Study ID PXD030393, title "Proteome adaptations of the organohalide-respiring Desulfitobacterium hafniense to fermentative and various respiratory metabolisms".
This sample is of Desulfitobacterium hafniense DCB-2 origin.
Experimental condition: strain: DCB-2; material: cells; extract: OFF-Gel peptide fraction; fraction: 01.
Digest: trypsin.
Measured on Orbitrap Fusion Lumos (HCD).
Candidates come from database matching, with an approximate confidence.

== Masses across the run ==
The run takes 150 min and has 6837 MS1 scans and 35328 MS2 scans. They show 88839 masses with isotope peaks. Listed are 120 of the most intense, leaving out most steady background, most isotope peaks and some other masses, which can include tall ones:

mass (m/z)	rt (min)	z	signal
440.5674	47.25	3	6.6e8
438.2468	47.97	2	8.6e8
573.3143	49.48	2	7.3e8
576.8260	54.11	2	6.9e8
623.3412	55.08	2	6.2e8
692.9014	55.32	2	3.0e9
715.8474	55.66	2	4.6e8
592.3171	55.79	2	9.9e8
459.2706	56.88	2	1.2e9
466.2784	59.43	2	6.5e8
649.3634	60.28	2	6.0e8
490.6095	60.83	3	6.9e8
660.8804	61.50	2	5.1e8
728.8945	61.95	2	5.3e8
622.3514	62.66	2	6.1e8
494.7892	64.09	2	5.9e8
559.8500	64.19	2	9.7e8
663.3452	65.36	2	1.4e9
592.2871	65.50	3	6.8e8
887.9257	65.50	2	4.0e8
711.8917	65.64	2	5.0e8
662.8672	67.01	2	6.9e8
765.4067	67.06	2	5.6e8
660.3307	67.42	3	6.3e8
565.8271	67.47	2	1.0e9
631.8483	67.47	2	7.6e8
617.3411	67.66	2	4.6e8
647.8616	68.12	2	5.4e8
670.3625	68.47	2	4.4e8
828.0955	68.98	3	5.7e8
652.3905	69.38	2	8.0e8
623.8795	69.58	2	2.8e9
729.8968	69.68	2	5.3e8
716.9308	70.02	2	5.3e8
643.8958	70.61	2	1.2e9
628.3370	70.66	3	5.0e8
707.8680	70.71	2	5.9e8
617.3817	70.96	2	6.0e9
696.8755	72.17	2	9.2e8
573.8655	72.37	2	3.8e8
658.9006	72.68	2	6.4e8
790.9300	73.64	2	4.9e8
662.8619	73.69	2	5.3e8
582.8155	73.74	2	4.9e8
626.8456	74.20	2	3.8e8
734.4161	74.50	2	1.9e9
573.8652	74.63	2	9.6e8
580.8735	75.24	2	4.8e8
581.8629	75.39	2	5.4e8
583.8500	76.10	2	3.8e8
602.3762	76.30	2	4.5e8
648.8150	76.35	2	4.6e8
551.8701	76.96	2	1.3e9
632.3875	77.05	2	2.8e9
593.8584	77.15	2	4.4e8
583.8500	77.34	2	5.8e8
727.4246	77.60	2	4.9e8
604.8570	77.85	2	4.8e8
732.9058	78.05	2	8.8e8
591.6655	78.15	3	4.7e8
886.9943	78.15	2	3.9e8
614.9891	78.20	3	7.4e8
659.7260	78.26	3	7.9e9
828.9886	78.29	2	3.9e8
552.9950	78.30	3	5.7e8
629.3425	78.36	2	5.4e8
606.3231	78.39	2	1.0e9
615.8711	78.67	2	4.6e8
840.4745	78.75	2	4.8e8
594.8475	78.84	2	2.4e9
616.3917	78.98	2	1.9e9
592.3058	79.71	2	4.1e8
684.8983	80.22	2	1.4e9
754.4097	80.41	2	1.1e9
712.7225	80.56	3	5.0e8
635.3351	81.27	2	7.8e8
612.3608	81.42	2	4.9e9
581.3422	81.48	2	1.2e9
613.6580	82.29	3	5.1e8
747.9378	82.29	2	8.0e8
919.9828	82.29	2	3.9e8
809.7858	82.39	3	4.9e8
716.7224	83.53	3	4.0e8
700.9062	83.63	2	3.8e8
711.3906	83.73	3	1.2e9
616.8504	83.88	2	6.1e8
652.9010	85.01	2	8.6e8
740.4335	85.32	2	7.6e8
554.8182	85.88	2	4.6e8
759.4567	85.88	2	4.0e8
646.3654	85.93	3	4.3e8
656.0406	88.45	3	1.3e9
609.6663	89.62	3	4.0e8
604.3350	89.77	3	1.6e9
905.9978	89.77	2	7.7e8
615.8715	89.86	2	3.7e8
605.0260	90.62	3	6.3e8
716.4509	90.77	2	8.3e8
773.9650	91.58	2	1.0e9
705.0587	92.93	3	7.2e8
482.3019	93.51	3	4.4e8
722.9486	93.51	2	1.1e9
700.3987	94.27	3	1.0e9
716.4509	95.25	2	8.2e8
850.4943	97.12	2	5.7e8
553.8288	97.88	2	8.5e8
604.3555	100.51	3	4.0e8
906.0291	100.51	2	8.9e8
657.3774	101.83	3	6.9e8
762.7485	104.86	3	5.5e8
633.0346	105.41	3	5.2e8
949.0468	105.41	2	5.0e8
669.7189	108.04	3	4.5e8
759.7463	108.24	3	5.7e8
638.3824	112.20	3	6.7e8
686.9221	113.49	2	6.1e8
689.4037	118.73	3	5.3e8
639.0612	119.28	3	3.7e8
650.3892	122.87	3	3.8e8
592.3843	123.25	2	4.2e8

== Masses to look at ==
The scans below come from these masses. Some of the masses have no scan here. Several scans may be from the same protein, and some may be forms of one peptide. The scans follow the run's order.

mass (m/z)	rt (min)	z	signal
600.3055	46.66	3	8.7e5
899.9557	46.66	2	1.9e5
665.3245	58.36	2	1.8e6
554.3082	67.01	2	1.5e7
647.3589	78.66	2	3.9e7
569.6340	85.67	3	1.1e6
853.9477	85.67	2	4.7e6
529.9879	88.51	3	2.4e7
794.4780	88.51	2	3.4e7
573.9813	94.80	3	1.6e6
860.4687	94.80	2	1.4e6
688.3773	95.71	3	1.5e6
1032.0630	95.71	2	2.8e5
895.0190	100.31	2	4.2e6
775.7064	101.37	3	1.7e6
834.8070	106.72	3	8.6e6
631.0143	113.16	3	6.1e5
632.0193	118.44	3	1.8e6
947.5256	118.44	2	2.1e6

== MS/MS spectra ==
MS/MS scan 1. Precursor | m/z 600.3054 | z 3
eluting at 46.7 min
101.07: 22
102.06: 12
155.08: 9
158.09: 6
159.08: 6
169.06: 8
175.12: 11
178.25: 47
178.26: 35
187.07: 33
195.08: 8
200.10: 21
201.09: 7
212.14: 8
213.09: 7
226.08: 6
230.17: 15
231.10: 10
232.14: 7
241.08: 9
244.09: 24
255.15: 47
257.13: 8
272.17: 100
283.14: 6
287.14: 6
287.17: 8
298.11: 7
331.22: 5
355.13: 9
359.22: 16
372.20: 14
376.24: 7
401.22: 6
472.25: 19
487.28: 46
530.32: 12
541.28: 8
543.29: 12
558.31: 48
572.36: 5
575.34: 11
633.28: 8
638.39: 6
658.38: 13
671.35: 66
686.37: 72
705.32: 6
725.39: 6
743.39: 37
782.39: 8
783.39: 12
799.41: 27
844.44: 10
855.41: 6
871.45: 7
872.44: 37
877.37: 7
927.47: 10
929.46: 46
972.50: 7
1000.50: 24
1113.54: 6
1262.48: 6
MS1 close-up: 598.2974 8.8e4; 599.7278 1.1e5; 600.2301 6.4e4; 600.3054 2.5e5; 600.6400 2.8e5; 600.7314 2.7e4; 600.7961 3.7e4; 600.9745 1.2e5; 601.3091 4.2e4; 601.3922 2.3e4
Interpreted peaks: {"y1": 175.12, "y2": 272.17, "y3": 401.22, "y4": 472.25, "y5": 543.29, "y7": 671.35, "y8": 799.41, "y10": 927.47, "y12": 1113.54, "b1": 359.22, "b2": 487.28, "b3": 558.31, "b4": 686.37, "b5": 743.39, "b6": 872.44, "b7": 929.46, "b8": 1000.50, "y1-NH3": 158.09, "y2-NH3": 255.15, "y8-NH3": 782.39, "b3-NH3": 541.28, "b5-H2O": 725.39, "b6-NH3": 855.41, "a1": 331.22, "a3": 530.32, "a4": 658.38, "a6": 844.44, "a8": 972.50, "internal GE-CO": 159.08, "internal GE-H2O": 169.06, "internal GE": 187.07, "internal QA": 200.10, "internal AE": 201.09, "internal GEG-H2O": 226.08, "internal GEG": 244.09, "internal AQG": 257.13, "immonium Q": 101.07, "immonium E": 102.06, "whole tag": 230.17}
Possible sequences: {"(tmt)-EQAQGEGAQAGAAEPR": 0.99}
From: Efflux transporter, RND family, MFP subunit (Dhaf_1719, B8FPV1)

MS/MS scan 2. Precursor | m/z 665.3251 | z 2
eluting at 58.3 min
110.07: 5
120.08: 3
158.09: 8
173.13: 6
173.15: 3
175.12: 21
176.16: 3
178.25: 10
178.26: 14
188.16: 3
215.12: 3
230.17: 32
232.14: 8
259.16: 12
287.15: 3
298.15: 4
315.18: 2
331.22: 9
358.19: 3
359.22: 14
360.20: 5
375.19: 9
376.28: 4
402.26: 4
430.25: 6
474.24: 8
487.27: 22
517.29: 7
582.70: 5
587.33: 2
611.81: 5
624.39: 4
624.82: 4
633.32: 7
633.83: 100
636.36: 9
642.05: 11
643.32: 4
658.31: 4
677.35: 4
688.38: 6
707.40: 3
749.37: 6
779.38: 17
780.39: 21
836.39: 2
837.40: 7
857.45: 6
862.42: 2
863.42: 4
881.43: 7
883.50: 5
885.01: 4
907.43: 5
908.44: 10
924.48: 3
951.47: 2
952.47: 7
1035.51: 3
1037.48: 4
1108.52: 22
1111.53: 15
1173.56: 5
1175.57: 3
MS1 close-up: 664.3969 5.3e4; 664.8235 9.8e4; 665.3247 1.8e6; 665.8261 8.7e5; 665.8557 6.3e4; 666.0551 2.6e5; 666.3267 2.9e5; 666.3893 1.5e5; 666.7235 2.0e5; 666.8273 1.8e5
Interpreted peaks: {"y1": 175.12, "y2": 232.14, "b1": 359.22, "b2": 430.25, "b3": 517.29, "b5": 779.38, "b7": 951.47, "y1-NH3": 158.09, "y2-NH3": 215.12, "y3-CH4SO": 315.18, "y5-CH4SO": 487.27, "y8-CH4SO": 836.39, "y9-CH4SO": 907.43, "b6-H2O": 862.42, "a1": 331.22, "a2": 402.26, "prec-CH4SO 2+": 633.32, "immonium F": 120.08, "whole tag": 230.17}
Possible sequences: {"(tmt)-EASFDTAM(ox)GR": 0.99}
From: Glutamate mutase, MutL (Dhaf_4402, B8FVK5)

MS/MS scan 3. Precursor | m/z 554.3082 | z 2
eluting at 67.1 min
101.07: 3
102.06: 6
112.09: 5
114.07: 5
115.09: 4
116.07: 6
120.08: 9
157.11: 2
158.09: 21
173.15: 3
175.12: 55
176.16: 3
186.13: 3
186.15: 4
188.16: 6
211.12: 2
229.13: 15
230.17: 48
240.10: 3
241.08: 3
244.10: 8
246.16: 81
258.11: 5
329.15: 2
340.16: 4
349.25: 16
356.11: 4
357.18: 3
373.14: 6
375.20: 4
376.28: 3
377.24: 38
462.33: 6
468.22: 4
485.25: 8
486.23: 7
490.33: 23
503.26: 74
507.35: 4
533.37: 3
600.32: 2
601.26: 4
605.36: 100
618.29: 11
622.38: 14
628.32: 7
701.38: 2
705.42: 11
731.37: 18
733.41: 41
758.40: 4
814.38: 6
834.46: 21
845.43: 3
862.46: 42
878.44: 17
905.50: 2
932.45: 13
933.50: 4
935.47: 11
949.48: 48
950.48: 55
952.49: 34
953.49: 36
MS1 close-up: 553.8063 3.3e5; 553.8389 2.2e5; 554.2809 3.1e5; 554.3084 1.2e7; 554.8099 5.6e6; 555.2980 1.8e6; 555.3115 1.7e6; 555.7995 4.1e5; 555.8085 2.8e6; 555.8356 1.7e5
Interpreted peaks: {"y1": 175.12, "y2": 246.16, "y3": 375.20, "y4": 503.26, "y5": 618.29, "y6": 731.37, "b1": 377.24, "b2": 490.33, "b3": 605.36, "b4": 733.41, "b5": 862.46, "b6": 933.50, "y1-H2O": 157.11, "y1-NH3": 158.09, "y2-NH3": 229.13, "y4-H2O": 485.25, "y4-NH3": 486.23, "y5-NH3": 601.26, "b5-NH3": 845.43, "a1": 349.25, "a2": 462.33, "a4": 705.42, "a5": 834.46, "a6": 905.50, "internal QE-H2O": 240.10, "internal DQ": 244.10, "internal QE": 258.11, "internal QEA": 329.15, "internal IDQ": 357.18, "internal DQE": 373.14, "immonium Q": 101.07, "immonium E": 102.06, "immonium R-NH3": 112.09, "immonium F": 120.08, "whole tag": 230.17}
Possible sequences: {"(tmt)-FIDQEAR": 0.99}
From: Metallophosphoesterase (Dhaf_3102, B8G064)

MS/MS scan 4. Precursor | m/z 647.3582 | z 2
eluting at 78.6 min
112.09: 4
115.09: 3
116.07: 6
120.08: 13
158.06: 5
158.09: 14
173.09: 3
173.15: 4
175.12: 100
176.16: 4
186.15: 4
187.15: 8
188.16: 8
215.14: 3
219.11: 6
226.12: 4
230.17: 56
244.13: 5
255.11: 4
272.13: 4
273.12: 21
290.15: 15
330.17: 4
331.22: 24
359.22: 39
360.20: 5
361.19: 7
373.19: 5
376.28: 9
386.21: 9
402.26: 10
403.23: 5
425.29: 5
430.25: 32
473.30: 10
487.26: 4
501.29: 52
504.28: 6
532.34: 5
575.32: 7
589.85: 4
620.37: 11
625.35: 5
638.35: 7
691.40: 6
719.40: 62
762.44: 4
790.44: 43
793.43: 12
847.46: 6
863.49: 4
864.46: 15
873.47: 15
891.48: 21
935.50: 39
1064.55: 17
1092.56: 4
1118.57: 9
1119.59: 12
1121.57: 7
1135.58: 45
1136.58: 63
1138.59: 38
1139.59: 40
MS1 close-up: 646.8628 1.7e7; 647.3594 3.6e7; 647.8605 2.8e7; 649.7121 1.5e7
Interpreted peaks: {"y1": 175.12, "y2": 290.15, "y3": 403.23, "y4": 504.28, "y5": 575.32, "y7": 793.43, "y8": 864.46, "y9": 935.50, "b1": 359.22, "b2": 430.25, "b3": 501.29, "b5": 719.40, "b6": 790.44, "b7": 891.48, "b9": 1119.59, "y1-NH3": 158.09, "y2-NH3": 273.12, "y3-NH3": 386.21, "y4-NH3": 487.26, "b7-H2O": 873.47, "a1": 331.22, "a2": 402.26, "a3": 473.30, "a5": 691.40, "a6": 762.44, "a7": 863.49, "prec-H2O 2+": 638.35, "internal AT": 173.09, "internal TL-CO": 187.15, "internal TL": 215.14, "internal AF": 219.11, "internal AAT-H2O": 226.12, "internal AAT": 244.13, "internal TLD": 330.17, "internal AAFA": 361.19, "immonium R-NH3": 112.09, "immonium F": 120.08, "whole tag": 230.17}
Possible sequences: {"(tmt)-EAAFAATLDR": 0.99}
From: HD superfamily metal-dependent phosphohydrolase (Dhaf_3216, B8G1I3)

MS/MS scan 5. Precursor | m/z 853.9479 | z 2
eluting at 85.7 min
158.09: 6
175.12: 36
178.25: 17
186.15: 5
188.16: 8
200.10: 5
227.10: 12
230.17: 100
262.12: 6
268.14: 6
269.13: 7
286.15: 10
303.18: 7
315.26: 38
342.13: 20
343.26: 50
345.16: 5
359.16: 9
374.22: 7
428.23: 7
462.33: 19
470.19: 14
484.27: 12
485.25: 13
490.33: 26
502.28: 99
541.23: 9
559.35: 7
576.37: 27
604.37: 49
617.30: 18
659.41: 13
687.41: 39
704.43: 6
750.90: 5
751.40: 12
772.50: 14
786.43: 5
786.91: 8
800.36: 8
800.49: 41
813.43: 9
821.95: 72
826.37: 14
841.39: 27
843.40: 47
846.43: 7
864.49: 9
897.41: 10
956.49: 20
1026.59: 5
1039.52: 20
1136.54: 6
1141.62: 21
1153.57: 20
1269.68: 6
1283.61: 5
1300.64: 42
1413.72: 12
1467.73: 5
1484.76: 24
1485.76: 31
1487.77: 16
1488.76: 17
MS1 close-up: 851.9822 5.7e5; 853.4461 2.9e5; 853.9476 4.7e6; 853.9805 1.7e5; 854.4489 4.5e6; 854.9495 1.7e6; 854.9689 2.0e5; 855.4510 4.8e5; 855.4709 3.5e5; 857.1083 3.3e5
Interpreted peaks: {"y1": 175.12, "y2": 303.18, "y3": 374.22, "y4": 502.28, "y5": 617.30, "y7": 843.40, "y8": 956.49, "b1": 343.26, "b2": 490.33, "b3": 604.37, "b4": 751.40, "b5": 864.49, "y1-NH3": 158.09, "y2-NH3": 286.15, "y4-H2O": 484.27, "y4-NH3": 485.25, "y7-NH3": 826.37, "y9-CH4SO": 1039.52, "y10-CH4SO": 1153.57, "y11-CH4SO": 1300.64, "b4-CH4SO": 687.41, "b5-CH4SO": 800.49, "b7-CH4SO": 1026.59, "b8-CH4SO": 1141.62, "b9-CH4SO": 1269.68, "a1": 315.26, "a2": 462.33, "a3": 576.37, "prec-CH4SO 2+": 821.95, "internal QA": 200.10, "internal PE": 227.10, "internal FN": 262.12, "internal PED": 342.13, "internal PEDQ": 470.19, "internal PEDQA": 541.23, "whole tag": 230.17}
Possible sequences: {"(tmt)-LFNM(ox)LPEDQAQR": 0.99}
From: HD superfamily metal-dependent phosphohydrolase (Dhaf_3216, B8G1I3)

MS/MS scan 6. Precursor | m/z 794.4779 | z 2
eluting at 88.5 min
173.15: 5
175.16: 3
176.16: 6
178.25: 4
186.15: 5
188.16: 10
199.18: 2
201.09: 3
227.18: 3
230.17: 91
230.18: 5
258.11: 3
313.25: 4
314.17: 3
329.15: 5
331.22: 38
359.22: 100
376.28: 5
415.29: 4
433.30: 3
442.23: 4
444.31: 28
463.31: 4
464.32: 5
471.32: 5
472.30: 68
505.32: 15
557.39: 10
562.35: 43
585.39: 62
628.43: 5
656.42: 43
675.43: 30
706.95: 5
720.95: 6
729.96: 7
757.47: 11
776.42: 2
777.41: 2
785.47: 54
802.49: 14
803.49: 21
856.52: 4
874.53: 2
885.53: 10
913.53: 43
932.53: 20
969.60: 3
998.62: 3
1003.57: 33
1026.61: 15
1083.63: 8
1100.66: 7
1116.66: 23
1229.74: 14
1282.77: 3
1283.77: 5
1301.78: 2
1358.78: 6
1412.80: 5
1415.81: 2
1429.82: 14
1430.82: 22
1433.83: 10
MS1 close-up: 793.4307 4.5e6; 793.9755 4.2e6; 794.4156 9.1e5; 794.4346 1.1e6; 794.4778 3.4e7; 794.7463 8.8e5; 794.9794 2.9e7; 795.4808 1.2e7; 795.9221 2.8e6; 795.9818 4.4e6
Interpreted peaks: {"y2": 505.32, "y3": 562.35, "y4": 675.43, "y5": 803.49, "y6": 932.53, "y7": 1003.57, "y8": 1116.66, "y9": 1229.74, "b1": 359.22, "b2": 472.30, "b3": 585.39, "b4": 656.42, "b5": 785.47, "b6": 913.53, "b7": 1026.61, "b8": 1083.63, "b9 2+": 720.95, "a1": 331.22, "a2": 444.31, "a3": 557.39, "a4": 628.43, "a5": 757.47, "a6": 885.53, "a7": 998.62, "internal IL-CO": 199.18, "internal AE": 201.09, "internal IL": 227.18, "internal EQ": 258.11, "internal LAE": 314.17, "internal AEQ": 329.15, "internal GK(tmt)": 415.29, "internal LAEQ": 442.23, "whole tag": 230.17}
Possible sequences: {"(tmt)-EILAEQLGK(tmt)E": 0.99}
From: FAD-dependent pyridine nucleotide-disulphide oxidoreductase (Dhaf_0851, B8FX28)

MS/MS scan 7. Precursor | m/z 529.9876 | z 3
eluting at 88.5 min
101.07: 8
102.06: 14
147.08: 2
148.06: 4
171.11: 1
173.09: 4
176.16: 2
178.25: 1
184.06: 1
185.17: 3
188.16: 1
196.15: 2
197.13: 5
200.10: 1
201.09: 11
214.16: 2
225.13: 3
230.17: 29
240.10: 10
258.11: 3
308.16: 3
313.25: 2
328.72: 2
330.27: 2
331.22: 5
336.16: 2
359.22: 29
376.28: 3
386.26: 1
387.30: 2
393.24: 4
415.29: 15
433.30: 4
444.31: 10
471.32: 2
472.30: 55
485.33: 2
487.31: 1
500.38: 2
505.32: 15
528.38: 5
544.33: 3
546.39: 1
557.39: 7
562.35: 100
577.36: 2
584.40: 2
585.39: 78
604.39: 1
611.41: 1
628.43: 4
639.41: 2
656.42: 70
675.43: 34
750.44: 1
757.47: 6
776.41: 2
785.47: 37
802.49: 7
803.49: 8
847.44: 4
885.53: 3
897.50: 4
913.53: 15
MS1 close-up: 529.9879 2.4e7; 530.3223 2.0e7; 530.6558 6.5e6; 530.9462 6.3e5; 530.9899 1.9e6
The same neutral mass as scan 6, in a different charge state and at about the same time. Shared peaks include that scan's b3, b4, b5, b6, y2, y3, y4 and y5.
Interpreted peaks: {"y1": 148.06, "y2": 505.32, "y3": 562.35, "y4": 675.43, "y5": 803.49, "b1": 359.22, "b2": 472.30, "b3": 585.39, "b4": 656.42, "b5": 785.47, "b6": 913.53, "y2-H2O": 487.31, "y3-H2O": 544.33, "y5-H2O 2+": 393.24, "a1": 331.22, "a2": 444.31, "a3": 557.39, "a4": 628.43, "a5": 757.47, "a6": 885.53, "internal LG": 171.11, "internal AE-CO": 173.09, "internal AE": 201.09, "internal EQ-H2O": 240.10, "internal EQ": 258.11, "internal GK(tmt)-CO": 387.30, "internal GK(tmt)": 415.29, "internal LGK(tmt)": 528.38, "immonium Q": 101.07, "immonium E": 102.06, "whole tag": 230.17}
Possible sequences: {"(tmt)-EILAEQLGK(tmt)E": 0.99}
From: FAD-dependent pyridine nucleotide-disulphide oxidoreductase (Dhaf_0851, B8FX28)

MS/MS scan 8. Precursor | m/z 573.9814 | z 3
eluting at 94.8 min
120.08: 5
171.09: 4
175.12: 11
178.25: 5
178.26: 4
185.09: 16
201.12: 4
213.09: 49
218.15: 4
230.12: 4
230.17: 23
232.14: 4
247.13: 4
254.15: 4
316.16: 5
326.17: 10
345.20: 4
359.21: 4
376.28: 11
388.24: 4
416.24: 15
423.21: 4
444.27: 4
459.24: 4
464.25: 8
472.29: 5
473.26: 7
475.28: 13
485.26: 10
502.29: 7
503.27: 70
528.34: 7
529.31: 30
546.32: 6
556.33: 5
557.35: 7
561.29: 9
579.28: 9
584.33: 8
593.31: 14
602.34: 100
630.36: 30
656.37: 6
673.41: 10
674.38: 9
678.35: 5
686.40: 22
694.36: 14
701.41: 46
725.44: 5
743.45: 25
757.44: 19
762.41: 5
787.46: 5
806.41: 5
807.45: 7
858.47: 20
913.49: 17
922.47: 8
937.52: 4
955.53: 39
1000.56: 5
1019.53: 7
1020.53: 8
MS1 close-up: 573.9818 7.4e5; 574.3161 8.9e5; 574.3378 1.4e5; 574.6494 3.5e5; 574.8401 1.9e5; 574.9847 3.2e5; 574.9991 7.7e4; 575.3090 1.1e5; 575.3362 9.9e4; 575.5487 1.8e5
Interpreted peaks: {"y1": 175.12, "y3": 423.21, "y5": 593.31, "y6": 694.36, "y7": 807.45, "y8": 922.47, "y9": 1019.53, "b2": 416.24, "b3": 503.27, "b4": 602.34, "b5": 701.41, "b7": 913.49, "y3-CH4SO": 359.21, "y4-CH4SO": 472.29, "y5-CH4SO": 529.31, "y6-CH4SO": 630.36, "y7-CH4SO": 743.45, "y8-CH4SO": 858.47, "y9-CH4SO": 955.53, "b3-H2O": 485.26, "b4-H2O": 584.33, "a2": 388.24, "a3": 475.28, "a5": 673.41, "internal PD-CO": 185.09, "internal PD": 213.09, "internal PDL": 326.17, "whole tag": 230.17, "y9 isotope": 1020.53}
Possible sequences: {"(tmt)-GESVVPDLTGLTM(ox)R": 0.99}
From: Peptidoglycan glycosyltransferase (Dhaf_2771, B8FX76)

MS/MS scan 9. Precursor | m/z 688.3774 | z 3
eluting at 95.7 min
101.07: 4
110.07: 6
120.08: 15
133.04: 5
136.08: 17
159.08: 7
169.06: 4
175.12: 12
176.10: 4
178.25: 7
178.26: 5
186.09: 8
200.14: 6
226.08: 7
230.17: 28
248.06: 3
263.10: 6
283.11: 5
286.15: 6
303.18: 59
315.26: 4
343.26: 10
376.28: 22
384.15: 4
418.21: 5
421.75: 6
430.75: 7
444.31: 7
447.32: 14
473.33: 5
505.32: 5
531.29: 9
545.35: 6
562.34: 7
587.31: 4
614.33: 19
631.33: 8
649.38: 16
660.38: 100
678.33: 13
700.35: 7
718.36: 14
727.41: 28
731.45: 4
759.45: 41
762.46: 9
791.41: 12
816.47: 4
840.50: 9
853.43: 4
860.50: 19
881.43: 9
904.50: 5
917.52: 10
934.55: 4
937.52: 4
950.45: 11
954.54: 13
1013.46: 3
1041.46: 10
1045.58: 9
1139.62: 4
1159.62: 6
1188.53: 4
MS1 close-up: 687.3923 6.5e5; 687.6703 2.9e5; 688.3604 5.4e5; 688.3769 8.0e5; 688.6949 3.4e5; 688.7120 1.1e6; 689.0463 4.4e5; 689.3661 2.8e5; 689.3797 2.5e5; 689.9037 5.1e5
Interpreted peaks: {"y1": 175.12, "y2": 303.18, "y3": 418.21, "y4": 531.29, "y5": 678.33, "y6": 791.41, "y7": 904.50, "b1": 343.26, "b2": 444.31, "b3": 545.35, "b4": 660.38, "b5": 759.45, "b6": 860.50, "b7": 917.52, "b8": 1045.58, "b9": 1159.62, "y2-NH3": 286.15, "y5-CH4SO": 614.33, "y6-CH4SO": 727.41, "y7-CH4SO": 840.50, "y8-CH4SO": 954.54, "y10-CH4SO": 1139.62, "a1": 315.26, "a5": 731.45, "internal TG": 159.08, "internal GQ": 186.09, "immonium Q": 101.07, "whole tag": 230.17}
Possible sequences: {"(tmt)-LTTDVTGQNLIM(ox)LDQR": 0.99}
From: Polypeptide-transport-associated domain protein FtsQ-type (Dhaf_4059, B8FT53)

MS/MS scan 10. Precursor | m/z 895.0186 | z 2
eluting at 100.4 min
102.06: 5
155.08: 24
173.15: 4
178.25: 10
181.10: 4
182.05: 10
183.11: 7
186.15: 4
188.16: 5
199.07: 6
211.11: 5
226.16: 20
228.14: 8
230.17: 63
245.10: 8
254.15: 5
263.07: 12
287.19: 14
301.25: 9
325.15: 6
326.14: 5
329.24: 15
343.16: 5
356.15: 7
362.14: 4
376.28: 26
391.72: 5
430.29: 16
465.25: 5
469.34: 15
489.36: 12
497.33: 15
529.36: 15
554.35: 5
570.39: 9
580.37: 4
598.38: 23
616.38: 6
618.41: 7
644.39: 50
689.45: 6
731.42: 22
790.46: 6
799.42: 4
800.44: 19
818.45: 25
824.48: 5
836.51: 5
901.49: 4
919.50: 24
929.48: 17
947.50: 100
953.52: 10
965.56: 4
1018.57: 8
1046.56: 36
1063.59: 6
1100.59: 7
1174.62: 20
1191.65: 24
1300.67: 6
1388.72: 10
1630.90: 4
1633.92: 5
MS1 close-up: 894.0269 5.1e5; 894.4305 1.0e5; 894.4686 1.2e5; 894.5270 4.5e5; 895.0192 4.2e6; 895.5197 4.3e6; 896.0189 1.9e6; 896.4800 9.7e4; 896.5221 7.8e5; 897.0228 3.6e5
Interpreted peaks: {"y1": 376.28, "y2": 489.36, "y3": 618.41, "y4": 689.45, "y5": 836.51, "y6": 965.56, "y8": 1191.65, "b1": 287.19, "b3": 497.33, "b4": 598.38, "b6": 824.48, "b7": 953.52, "b8": 1100.59, "b10": 1300.67, "y8-NH3": 1174.62, "b4-H2O": 580.37, "a3": 469.34, "a4": 570.39, "internal PEE": 356.15, "immonium E": 102.06, "whole tag": 230.17}
Possible sequences: {"(tmt)-GPLTPEEFAEIK(tmt)": 0.99}
From: Metal dependent phosphohydrolase (Dhaf_3336, B8G2K4)

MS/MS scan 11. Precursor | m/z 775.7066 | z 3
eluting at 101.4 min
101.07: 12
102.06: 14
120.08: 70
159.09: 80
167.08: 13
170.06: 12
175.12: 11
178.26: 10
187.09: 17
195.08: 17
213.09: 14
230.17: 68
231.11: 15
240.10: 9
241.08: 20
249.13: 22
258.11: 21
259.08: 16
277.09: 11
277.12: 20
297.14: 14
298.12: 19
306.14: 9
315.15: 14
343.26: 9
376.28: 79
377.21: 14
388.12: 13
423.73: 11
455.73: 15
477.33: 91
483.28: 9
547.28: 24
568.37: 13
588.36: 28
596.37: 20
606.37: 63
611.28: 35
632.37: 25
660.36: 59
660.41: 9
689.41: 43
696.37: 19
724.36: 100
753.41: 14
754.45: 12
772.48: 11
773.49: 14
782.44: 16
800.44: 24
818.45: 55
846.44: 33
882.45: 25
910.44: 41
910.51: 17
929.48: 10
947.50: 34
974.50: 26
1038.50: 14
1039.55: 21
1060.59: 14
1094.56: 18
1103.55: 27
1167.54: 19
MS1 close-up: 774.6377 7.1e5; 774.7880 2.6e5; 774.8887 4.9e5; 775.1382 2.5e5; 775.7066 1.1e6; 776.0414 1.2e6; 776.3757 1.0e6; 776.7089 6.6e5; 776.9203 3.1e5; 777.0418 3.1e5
Interpreted peaks: {"y1": 376.28, "y2": 477.33, "y3": 606.37, "y4": 753.41, "y4 2+": 377.21, "y5": 882.45, "b3": 611.28, "b4": 724.36, "b5": 910.44, "b6": 1038.50, "b7": 1167.54, "y3-H2O": 588.36, "y4-CH4SO": 689.41, "y5-CH4SO": 818.45, "y6-CH4SO": 947.50, "y7-CH4SO": 1094.56, "a4": 696.37, "internal QE-H2O": 240.10, "internal EF-CO": 249.13, "internal QE": 258.11, "internal EM(ox)-H2O": 259.08, "internal EM(ox)": 277.09, "internal EF": 277.12, "internal WQ": 315.15, "immonium Q": 101.07, "immonium E": 102.06, "immonium F": 120.08, "immonium W": 159.09, "whole tag": 230.17}
Possible sequences: {"(tmt)-M(diox)MSLWQEFEEM(ox)ETK(tmt)": 0.60, "(tmt)-MM(diox)SLWQEFEEM(ox)ETK(tmt)": 0.25}
From: HD superfamily metal-dependent phosphohydrolase (Dhaf_3216, B8G1I3)

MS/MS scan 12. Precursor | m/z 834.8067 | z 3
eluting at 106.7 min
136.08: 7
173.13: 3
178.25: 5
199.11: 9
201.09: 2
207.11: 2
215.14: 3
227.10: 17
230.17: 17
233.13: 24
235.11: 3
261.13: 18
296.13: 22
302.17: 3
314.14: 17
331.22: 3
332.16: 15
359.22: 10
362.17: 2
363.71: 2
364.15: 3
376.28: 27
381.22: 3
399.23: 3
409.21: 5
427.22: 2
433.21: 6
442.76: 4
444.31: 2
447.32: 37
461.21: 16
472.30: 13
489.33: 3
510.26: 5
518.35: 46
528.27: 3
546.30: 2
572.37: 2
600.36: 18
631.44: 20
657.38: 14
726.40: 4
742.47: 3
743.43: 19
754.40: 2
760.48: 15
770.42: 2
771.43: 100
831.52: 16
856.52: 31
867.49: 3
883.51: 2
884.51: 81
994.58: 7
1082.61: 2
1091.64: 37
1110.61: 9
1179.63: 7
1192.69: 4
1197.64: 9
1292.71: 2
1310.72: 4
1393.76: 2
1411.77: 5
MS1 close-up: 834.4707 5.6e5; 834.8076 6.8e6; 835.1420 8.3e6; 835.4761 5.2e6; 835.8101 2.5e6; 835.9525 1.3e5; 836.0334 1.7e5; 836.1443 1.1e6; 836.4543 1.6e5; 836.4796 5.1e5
Interpreted peaks: {"y1": 376.28, "y2": 447.32, "y3": 518.35, "y4": 631.44, "y5": 760.48, "y6": 831.52, "y7": 994.58, "y8": 1091.64, "y9": 1192.69, "b1": 359.22, "b2": 472.30, "b3": 600.36, "b4": 657.38, "b5": 771.43, "b6": 884.51, "b8": 1110.61, "b9": 1197.64, "b10": 1310.72, "b11": 1411.77, "y5-H2O": 742.47, "b5-NH3": 754.40, "b6-NH3": 867.49, "b9-H2O": 1179.63, "b10-H2O": 1292.71, "b11-H2O": 1393.76, "a1": 331.22, "a2": 444.31, "a3": 572.37, "a5": 743.43, "a6": 856.52, "a8": 1082.61, "internal TP": 199.11, "internal AE": 201.09, "internal YA-CO": 207.11, "internal LT": 215.14, "internal PE": 227.10, "internal PY-CO": 233.13, "internal YA": 235.11, "internal PY": 261.13, "internal PES-H2O": 296.13, "internal SLT": 302.17, "internal PES": 314.14, "internal PYA": 332.16, "internal TPY": 362.17, "internal YAE": 364.15, "internal SLTP": 399.23, "internal IPES": 427.22, "internal TPYA": 433.21, "internal PYAE": 461.21, "internal PESLT": 528.27, "immonium Y": 136.08, "whole tag": 230.17}
Possible sequences: {"(tmt)-ELQGNIPESLTPYAEIAAK(tmt)": 0.99}
From: siroheme decarboxylase (Dhaf_3349, B8G2L7)

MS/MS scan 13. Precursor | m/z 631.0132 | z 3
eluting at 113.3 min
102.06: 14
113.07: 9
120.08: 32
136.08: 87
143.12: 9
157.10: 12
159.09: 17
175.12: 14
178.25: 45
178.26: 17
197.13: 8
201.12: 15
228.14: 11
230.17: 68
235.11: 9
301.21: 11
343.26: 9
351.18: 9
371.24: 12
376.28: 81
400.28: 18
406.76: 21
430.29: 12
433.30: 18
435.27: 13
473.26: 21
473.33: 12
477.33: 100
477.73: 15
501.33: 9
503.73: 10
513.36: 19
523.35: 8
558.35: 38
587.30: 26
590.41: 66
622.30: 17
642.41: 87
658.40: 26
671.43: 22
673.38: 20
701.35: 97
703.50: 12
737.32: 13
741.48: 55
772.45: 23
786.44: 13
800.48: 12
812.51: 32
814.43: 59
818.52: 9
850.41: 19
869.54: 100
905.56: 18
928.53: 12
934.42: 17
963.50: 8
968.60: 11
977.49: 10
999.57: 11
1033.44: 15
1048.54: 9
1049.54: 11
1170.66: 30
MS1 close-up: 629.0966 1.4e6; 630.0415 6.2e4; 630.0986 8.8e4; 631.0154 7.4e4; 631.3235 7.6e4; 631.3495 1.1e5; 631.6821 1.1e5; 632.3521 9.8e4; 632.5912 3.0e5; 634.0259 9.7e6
Interpreted peaks: {"y1": 175.12, "y4": 622.30, "y5": 737.32, "y6": 850.41, "y7": 963.50, "b1": 301.21, "b3": 501.33, "b4": 558.35, "b5": 671.43, "b6": 800.48, "b7": 928.53, "a3": 473.33, "immonium E": 102.06, "immonium W": 159.09, "whole tag": 230.17}
Possible sequences: {"(tmt)-ASIGIEQILDW(kyn)QER": 0.40, "none of these": 0.60}
From: DNA-directed DNA polymerase (Dhaf_0061, B8FY25), if the peptide is right

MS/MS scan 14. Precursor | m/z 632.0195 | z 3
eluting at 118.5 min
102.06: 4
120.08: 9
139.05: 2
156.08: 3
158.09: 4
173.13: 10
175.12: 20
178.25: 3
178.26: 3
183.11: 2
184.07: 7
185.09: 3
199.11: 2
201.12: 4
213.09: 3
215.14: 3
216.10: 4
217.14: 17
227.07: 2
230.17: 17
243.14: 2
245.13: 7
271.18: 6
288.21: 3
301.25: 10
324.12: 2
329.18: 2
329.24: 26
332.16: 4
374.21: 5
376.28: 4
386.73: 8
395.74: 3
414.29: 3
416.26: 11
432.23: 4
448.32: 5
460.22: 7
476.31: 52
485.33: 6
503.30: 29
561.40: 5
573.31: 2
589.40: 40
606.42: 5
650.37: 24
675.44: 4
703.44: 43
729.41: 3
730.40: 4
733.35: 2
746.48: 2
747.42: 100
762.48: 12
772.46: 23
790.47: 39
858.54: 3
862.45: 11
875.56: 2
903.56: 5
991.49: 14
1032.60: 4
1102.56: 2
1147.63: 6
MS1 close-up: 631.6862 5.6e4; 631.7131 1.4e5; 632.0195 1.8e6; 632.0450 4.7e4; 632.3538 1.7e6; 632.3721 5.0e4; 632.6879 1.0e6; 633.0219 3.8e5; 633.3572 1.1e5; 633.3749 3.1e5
Interpreted peaks: {"y1": 175.12, "y2": 288.21, "y4": 416.26, "y5": 503.30, "y6": 650.37, "y7": 747.42, "y7 2+": 374.21, "y8": 862.45, "y9": 991.49, "b1": 329.24, "b2": 476.31, "b3": 589.40, "b4": 703.44, "b5": 790.47, "b6": 903.56, "b7": 1032.60, "b8": 1147.63, "y1-NH3": 158.09, "y2-NH3": 271.18, "y7-H2O": 729.41, "y7-NH3": 730.40, "b5-H2O": 772.46, "a1": 301.25, "a2": 448.32, "a3": 561.40, "a4": 675.44, "a5": 762.48, "a6": 875.56, "internal SL-CO": 173.13, "internal SL-H2O": 183.11, "internal DP-CO": 185.09, "internal SL": 201.12, "internal DP": 213.09, "internal LE-CO": 215.14, "internal SGA": 216.10, "internal PF-CO": 217.14, "internal LE": 243.14, "internal PF": 245.13, "internal SGAI": 329.18, "internal PFS": 332.16, "internal PFSGA": 460.22, "internal PFSGAI": 573.31, "immonium E": 102.06, "immonium F": 120.08, "whole tag": 230.17}
Possible sequences: {"(tmt)-VFLNSLEDPFSGAIR": 0.99}
From: Metallophosphoesterase (Dhaf_3102, B8G064)

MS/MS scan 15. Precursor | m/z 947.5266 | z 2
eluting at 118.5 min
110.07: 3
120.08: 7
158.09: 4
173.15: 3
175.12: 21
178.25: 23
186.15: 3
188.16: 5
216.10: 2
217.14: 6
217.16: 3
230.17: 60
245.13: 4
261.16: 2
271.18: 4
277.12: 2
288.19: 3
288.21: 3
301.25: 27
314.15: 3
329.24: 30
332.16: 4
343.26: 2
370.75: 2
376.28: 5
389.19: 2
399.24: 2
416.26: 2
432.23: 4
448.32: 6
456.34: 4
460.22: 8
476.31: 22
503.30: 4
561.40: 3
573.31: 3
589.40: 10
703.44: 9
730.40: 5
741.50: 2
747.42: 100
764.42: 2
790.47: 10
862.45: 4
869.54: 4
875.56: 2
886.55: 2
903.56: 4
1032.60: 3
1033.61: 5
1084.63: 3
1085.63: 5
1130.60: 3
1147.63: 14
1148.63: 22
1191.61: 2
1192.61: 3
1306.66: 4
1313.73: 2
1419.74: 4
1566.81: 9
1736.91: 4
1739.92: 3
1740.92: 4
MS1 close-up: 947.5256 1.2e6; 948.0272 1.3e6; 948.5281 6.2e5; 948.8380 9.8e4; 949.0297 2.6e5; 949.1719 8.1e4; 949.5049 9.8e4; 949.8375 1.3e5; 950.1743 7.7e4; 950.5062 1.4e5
The same neutral mass as scan 14, at another charge and at about the same time. Shared peaks include scan 14's b7, b8, y1, y2, y4, y5, y7 and y8.
Interpreted peaks: {"y1": 175.12, "y2": 288.21, "y4": 416.26, "y5": 503.30, "y7": 747.42, "y8": 862.45, "y11": 1191.61, "b1": 329.24, "b2": 476.31, "b3": 589.40, "b4": 703.44, "b5": 790.47, "b6": 903.56, "b7": 1032.60, "b8": 1147.63, "y1-NH3": 158.09, "y2-NH3": 271.18, "y4-NH3": 399.24, "y7-NH3": 730.40, "b8-NH3": 1130.60, "a1": 301.25, "a2": 448.32, "a3": 561.40, "a6": 875.56, "internal SGA": 216.10, "internal PF-CO": 217.14, "internal PF": 245.13, "internal FL": 261.16, "internal PFS-H2O": 314.15, "internal PFS": 332.16, "internal PFSG": 389.19, "internal PFSGA": 460.22, "internal PFSGAI": 573.31, "immonium F": 120.08, "whole tag": 230.17}
Possible sequences: {"(tmt)-VFLNSLEDPFSGAIR": 0.99}
From: Metallophosphoesterase (Dhaf_3102, B8G064)

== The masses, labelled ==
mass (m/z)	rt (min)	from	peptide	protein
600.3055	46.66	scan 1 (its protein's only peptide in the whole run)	(tmt)-EQAQGEGAQAGAAEPR	Efflux transporter, RND family, MFP subunit (B8FPV1) (rests on one peptide)
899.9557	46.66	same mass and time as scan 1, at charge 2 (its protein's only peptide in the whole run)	(tmt)-EQAQGEGAQAGAAEPR	Efflux transporter, RND family, MFP subunit (B8FPV1) (rests on one peptide)
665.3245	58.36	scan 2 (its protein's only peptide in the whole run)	(tmt)-EASFDTAM(ox)GR	Glutamate mutase, MutL (B8FVK5) (rests on one peptide)
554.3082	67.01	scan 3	(tmt)-FIDQEAR	Metallophosphoesterase (B8G064)
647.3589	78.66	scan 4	(tmt)-EAAFAATLDR	HD superfamily metal-dependent phosphohydrolase (B8G1I3)
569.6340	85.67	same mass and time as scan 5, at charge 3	(tmt)-LFNM(ox)LPEDQAQR	HD superfamily metal-dependent phosphohydrolase (B8G1I3)
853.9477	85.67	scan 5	(tmt)-LFNM(ox)LPEDQAQR	HD superfamily metal-dependent phosphohydrolase (B8G1I3)
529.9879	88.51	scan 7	(tmt)-EILAEQLGK(tmt)E	FAD-dependent pyridine nucleotide-disulphide oxidoreductase (B8FX28)
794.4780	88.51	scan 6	(tmt)-EILAEQLGK(tmt)E	FAD-dependent pyridine nucleotide-disulphide oxidoreductase (B8FX28)
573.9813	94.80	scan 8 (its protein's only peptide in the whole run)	(tmt)-GESVVPDLTGLTM(ox)R	Peptidoglycan glycosyltransferase (B8FX76) (rests on one peptide)
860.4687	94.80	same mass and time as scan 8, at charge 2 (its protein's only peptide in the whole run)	(tmt)-GESVVPDLTGLTM(ox)R	Peptidoglycan glycosyltransferase (B8FX76) (rests on one peptide)
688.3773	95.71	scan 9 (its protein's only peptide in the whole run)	(tmt)-LTTDVTGQNLIM(ox)LDQR	Polypeptide-transport-associated domain protein FtsQ-type (B8FT53) (rests on one peptide)
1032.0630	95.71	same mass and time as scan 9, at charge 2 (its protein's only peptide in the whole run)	(tmt)-LTTDVTGQNLIM(ox)LDQR	Polypeptide-transport-associated domain protein FtsQ-type (B8FT53) (rests on one peptide)
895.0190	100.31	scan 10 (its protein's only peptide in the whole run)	(tmt)-GPLTPEEFAEIK(tmt)	Metal dependent phosphohydrolase (B8G2K4) (rests on one peptide)
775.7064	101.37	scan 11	(tmt)-M(diox)MSLWQEFEEM(ox)ETK(tmt) (site uncertain)	HD superfamily metal-dependent phosphohydrolase (B8G1I3)
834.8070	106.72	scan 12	(tmt)-ELQGNIPESLTPYAEIAAK(tmt)	siroheme decarboxylase (B8G2L7)
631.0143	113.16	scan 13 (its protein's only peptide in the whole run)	(tmt)-ASIGIEQILDW(kyn)QER (only a guess)	DNA-directed DNA polymerase (B8FY25), if the peptide is right (rests on one peptide)
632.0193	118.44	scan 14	(tmt)-VFLNSLEDPFSGAIR	Metallophosphoesterase (B8G064)
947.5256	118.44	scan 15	(tmt)-VFLNSLEDPFSGAIR	Metallophosphoesterase (B8G064)

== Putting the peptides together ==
- Scans 3, 14 and 15: 2 peptides of Metallophosphoesterase (Dhaf_3102, B8G064). These scans cover residues 78-84 and 119-133 of its 259 residues.
- Scans 4, 5 and 11: 3 peptides of HD superfamily metal-dependent phosphohydrolase (Dhaf_3216, B8G1I3). These scans cover residues 104-139 of its 197 residues.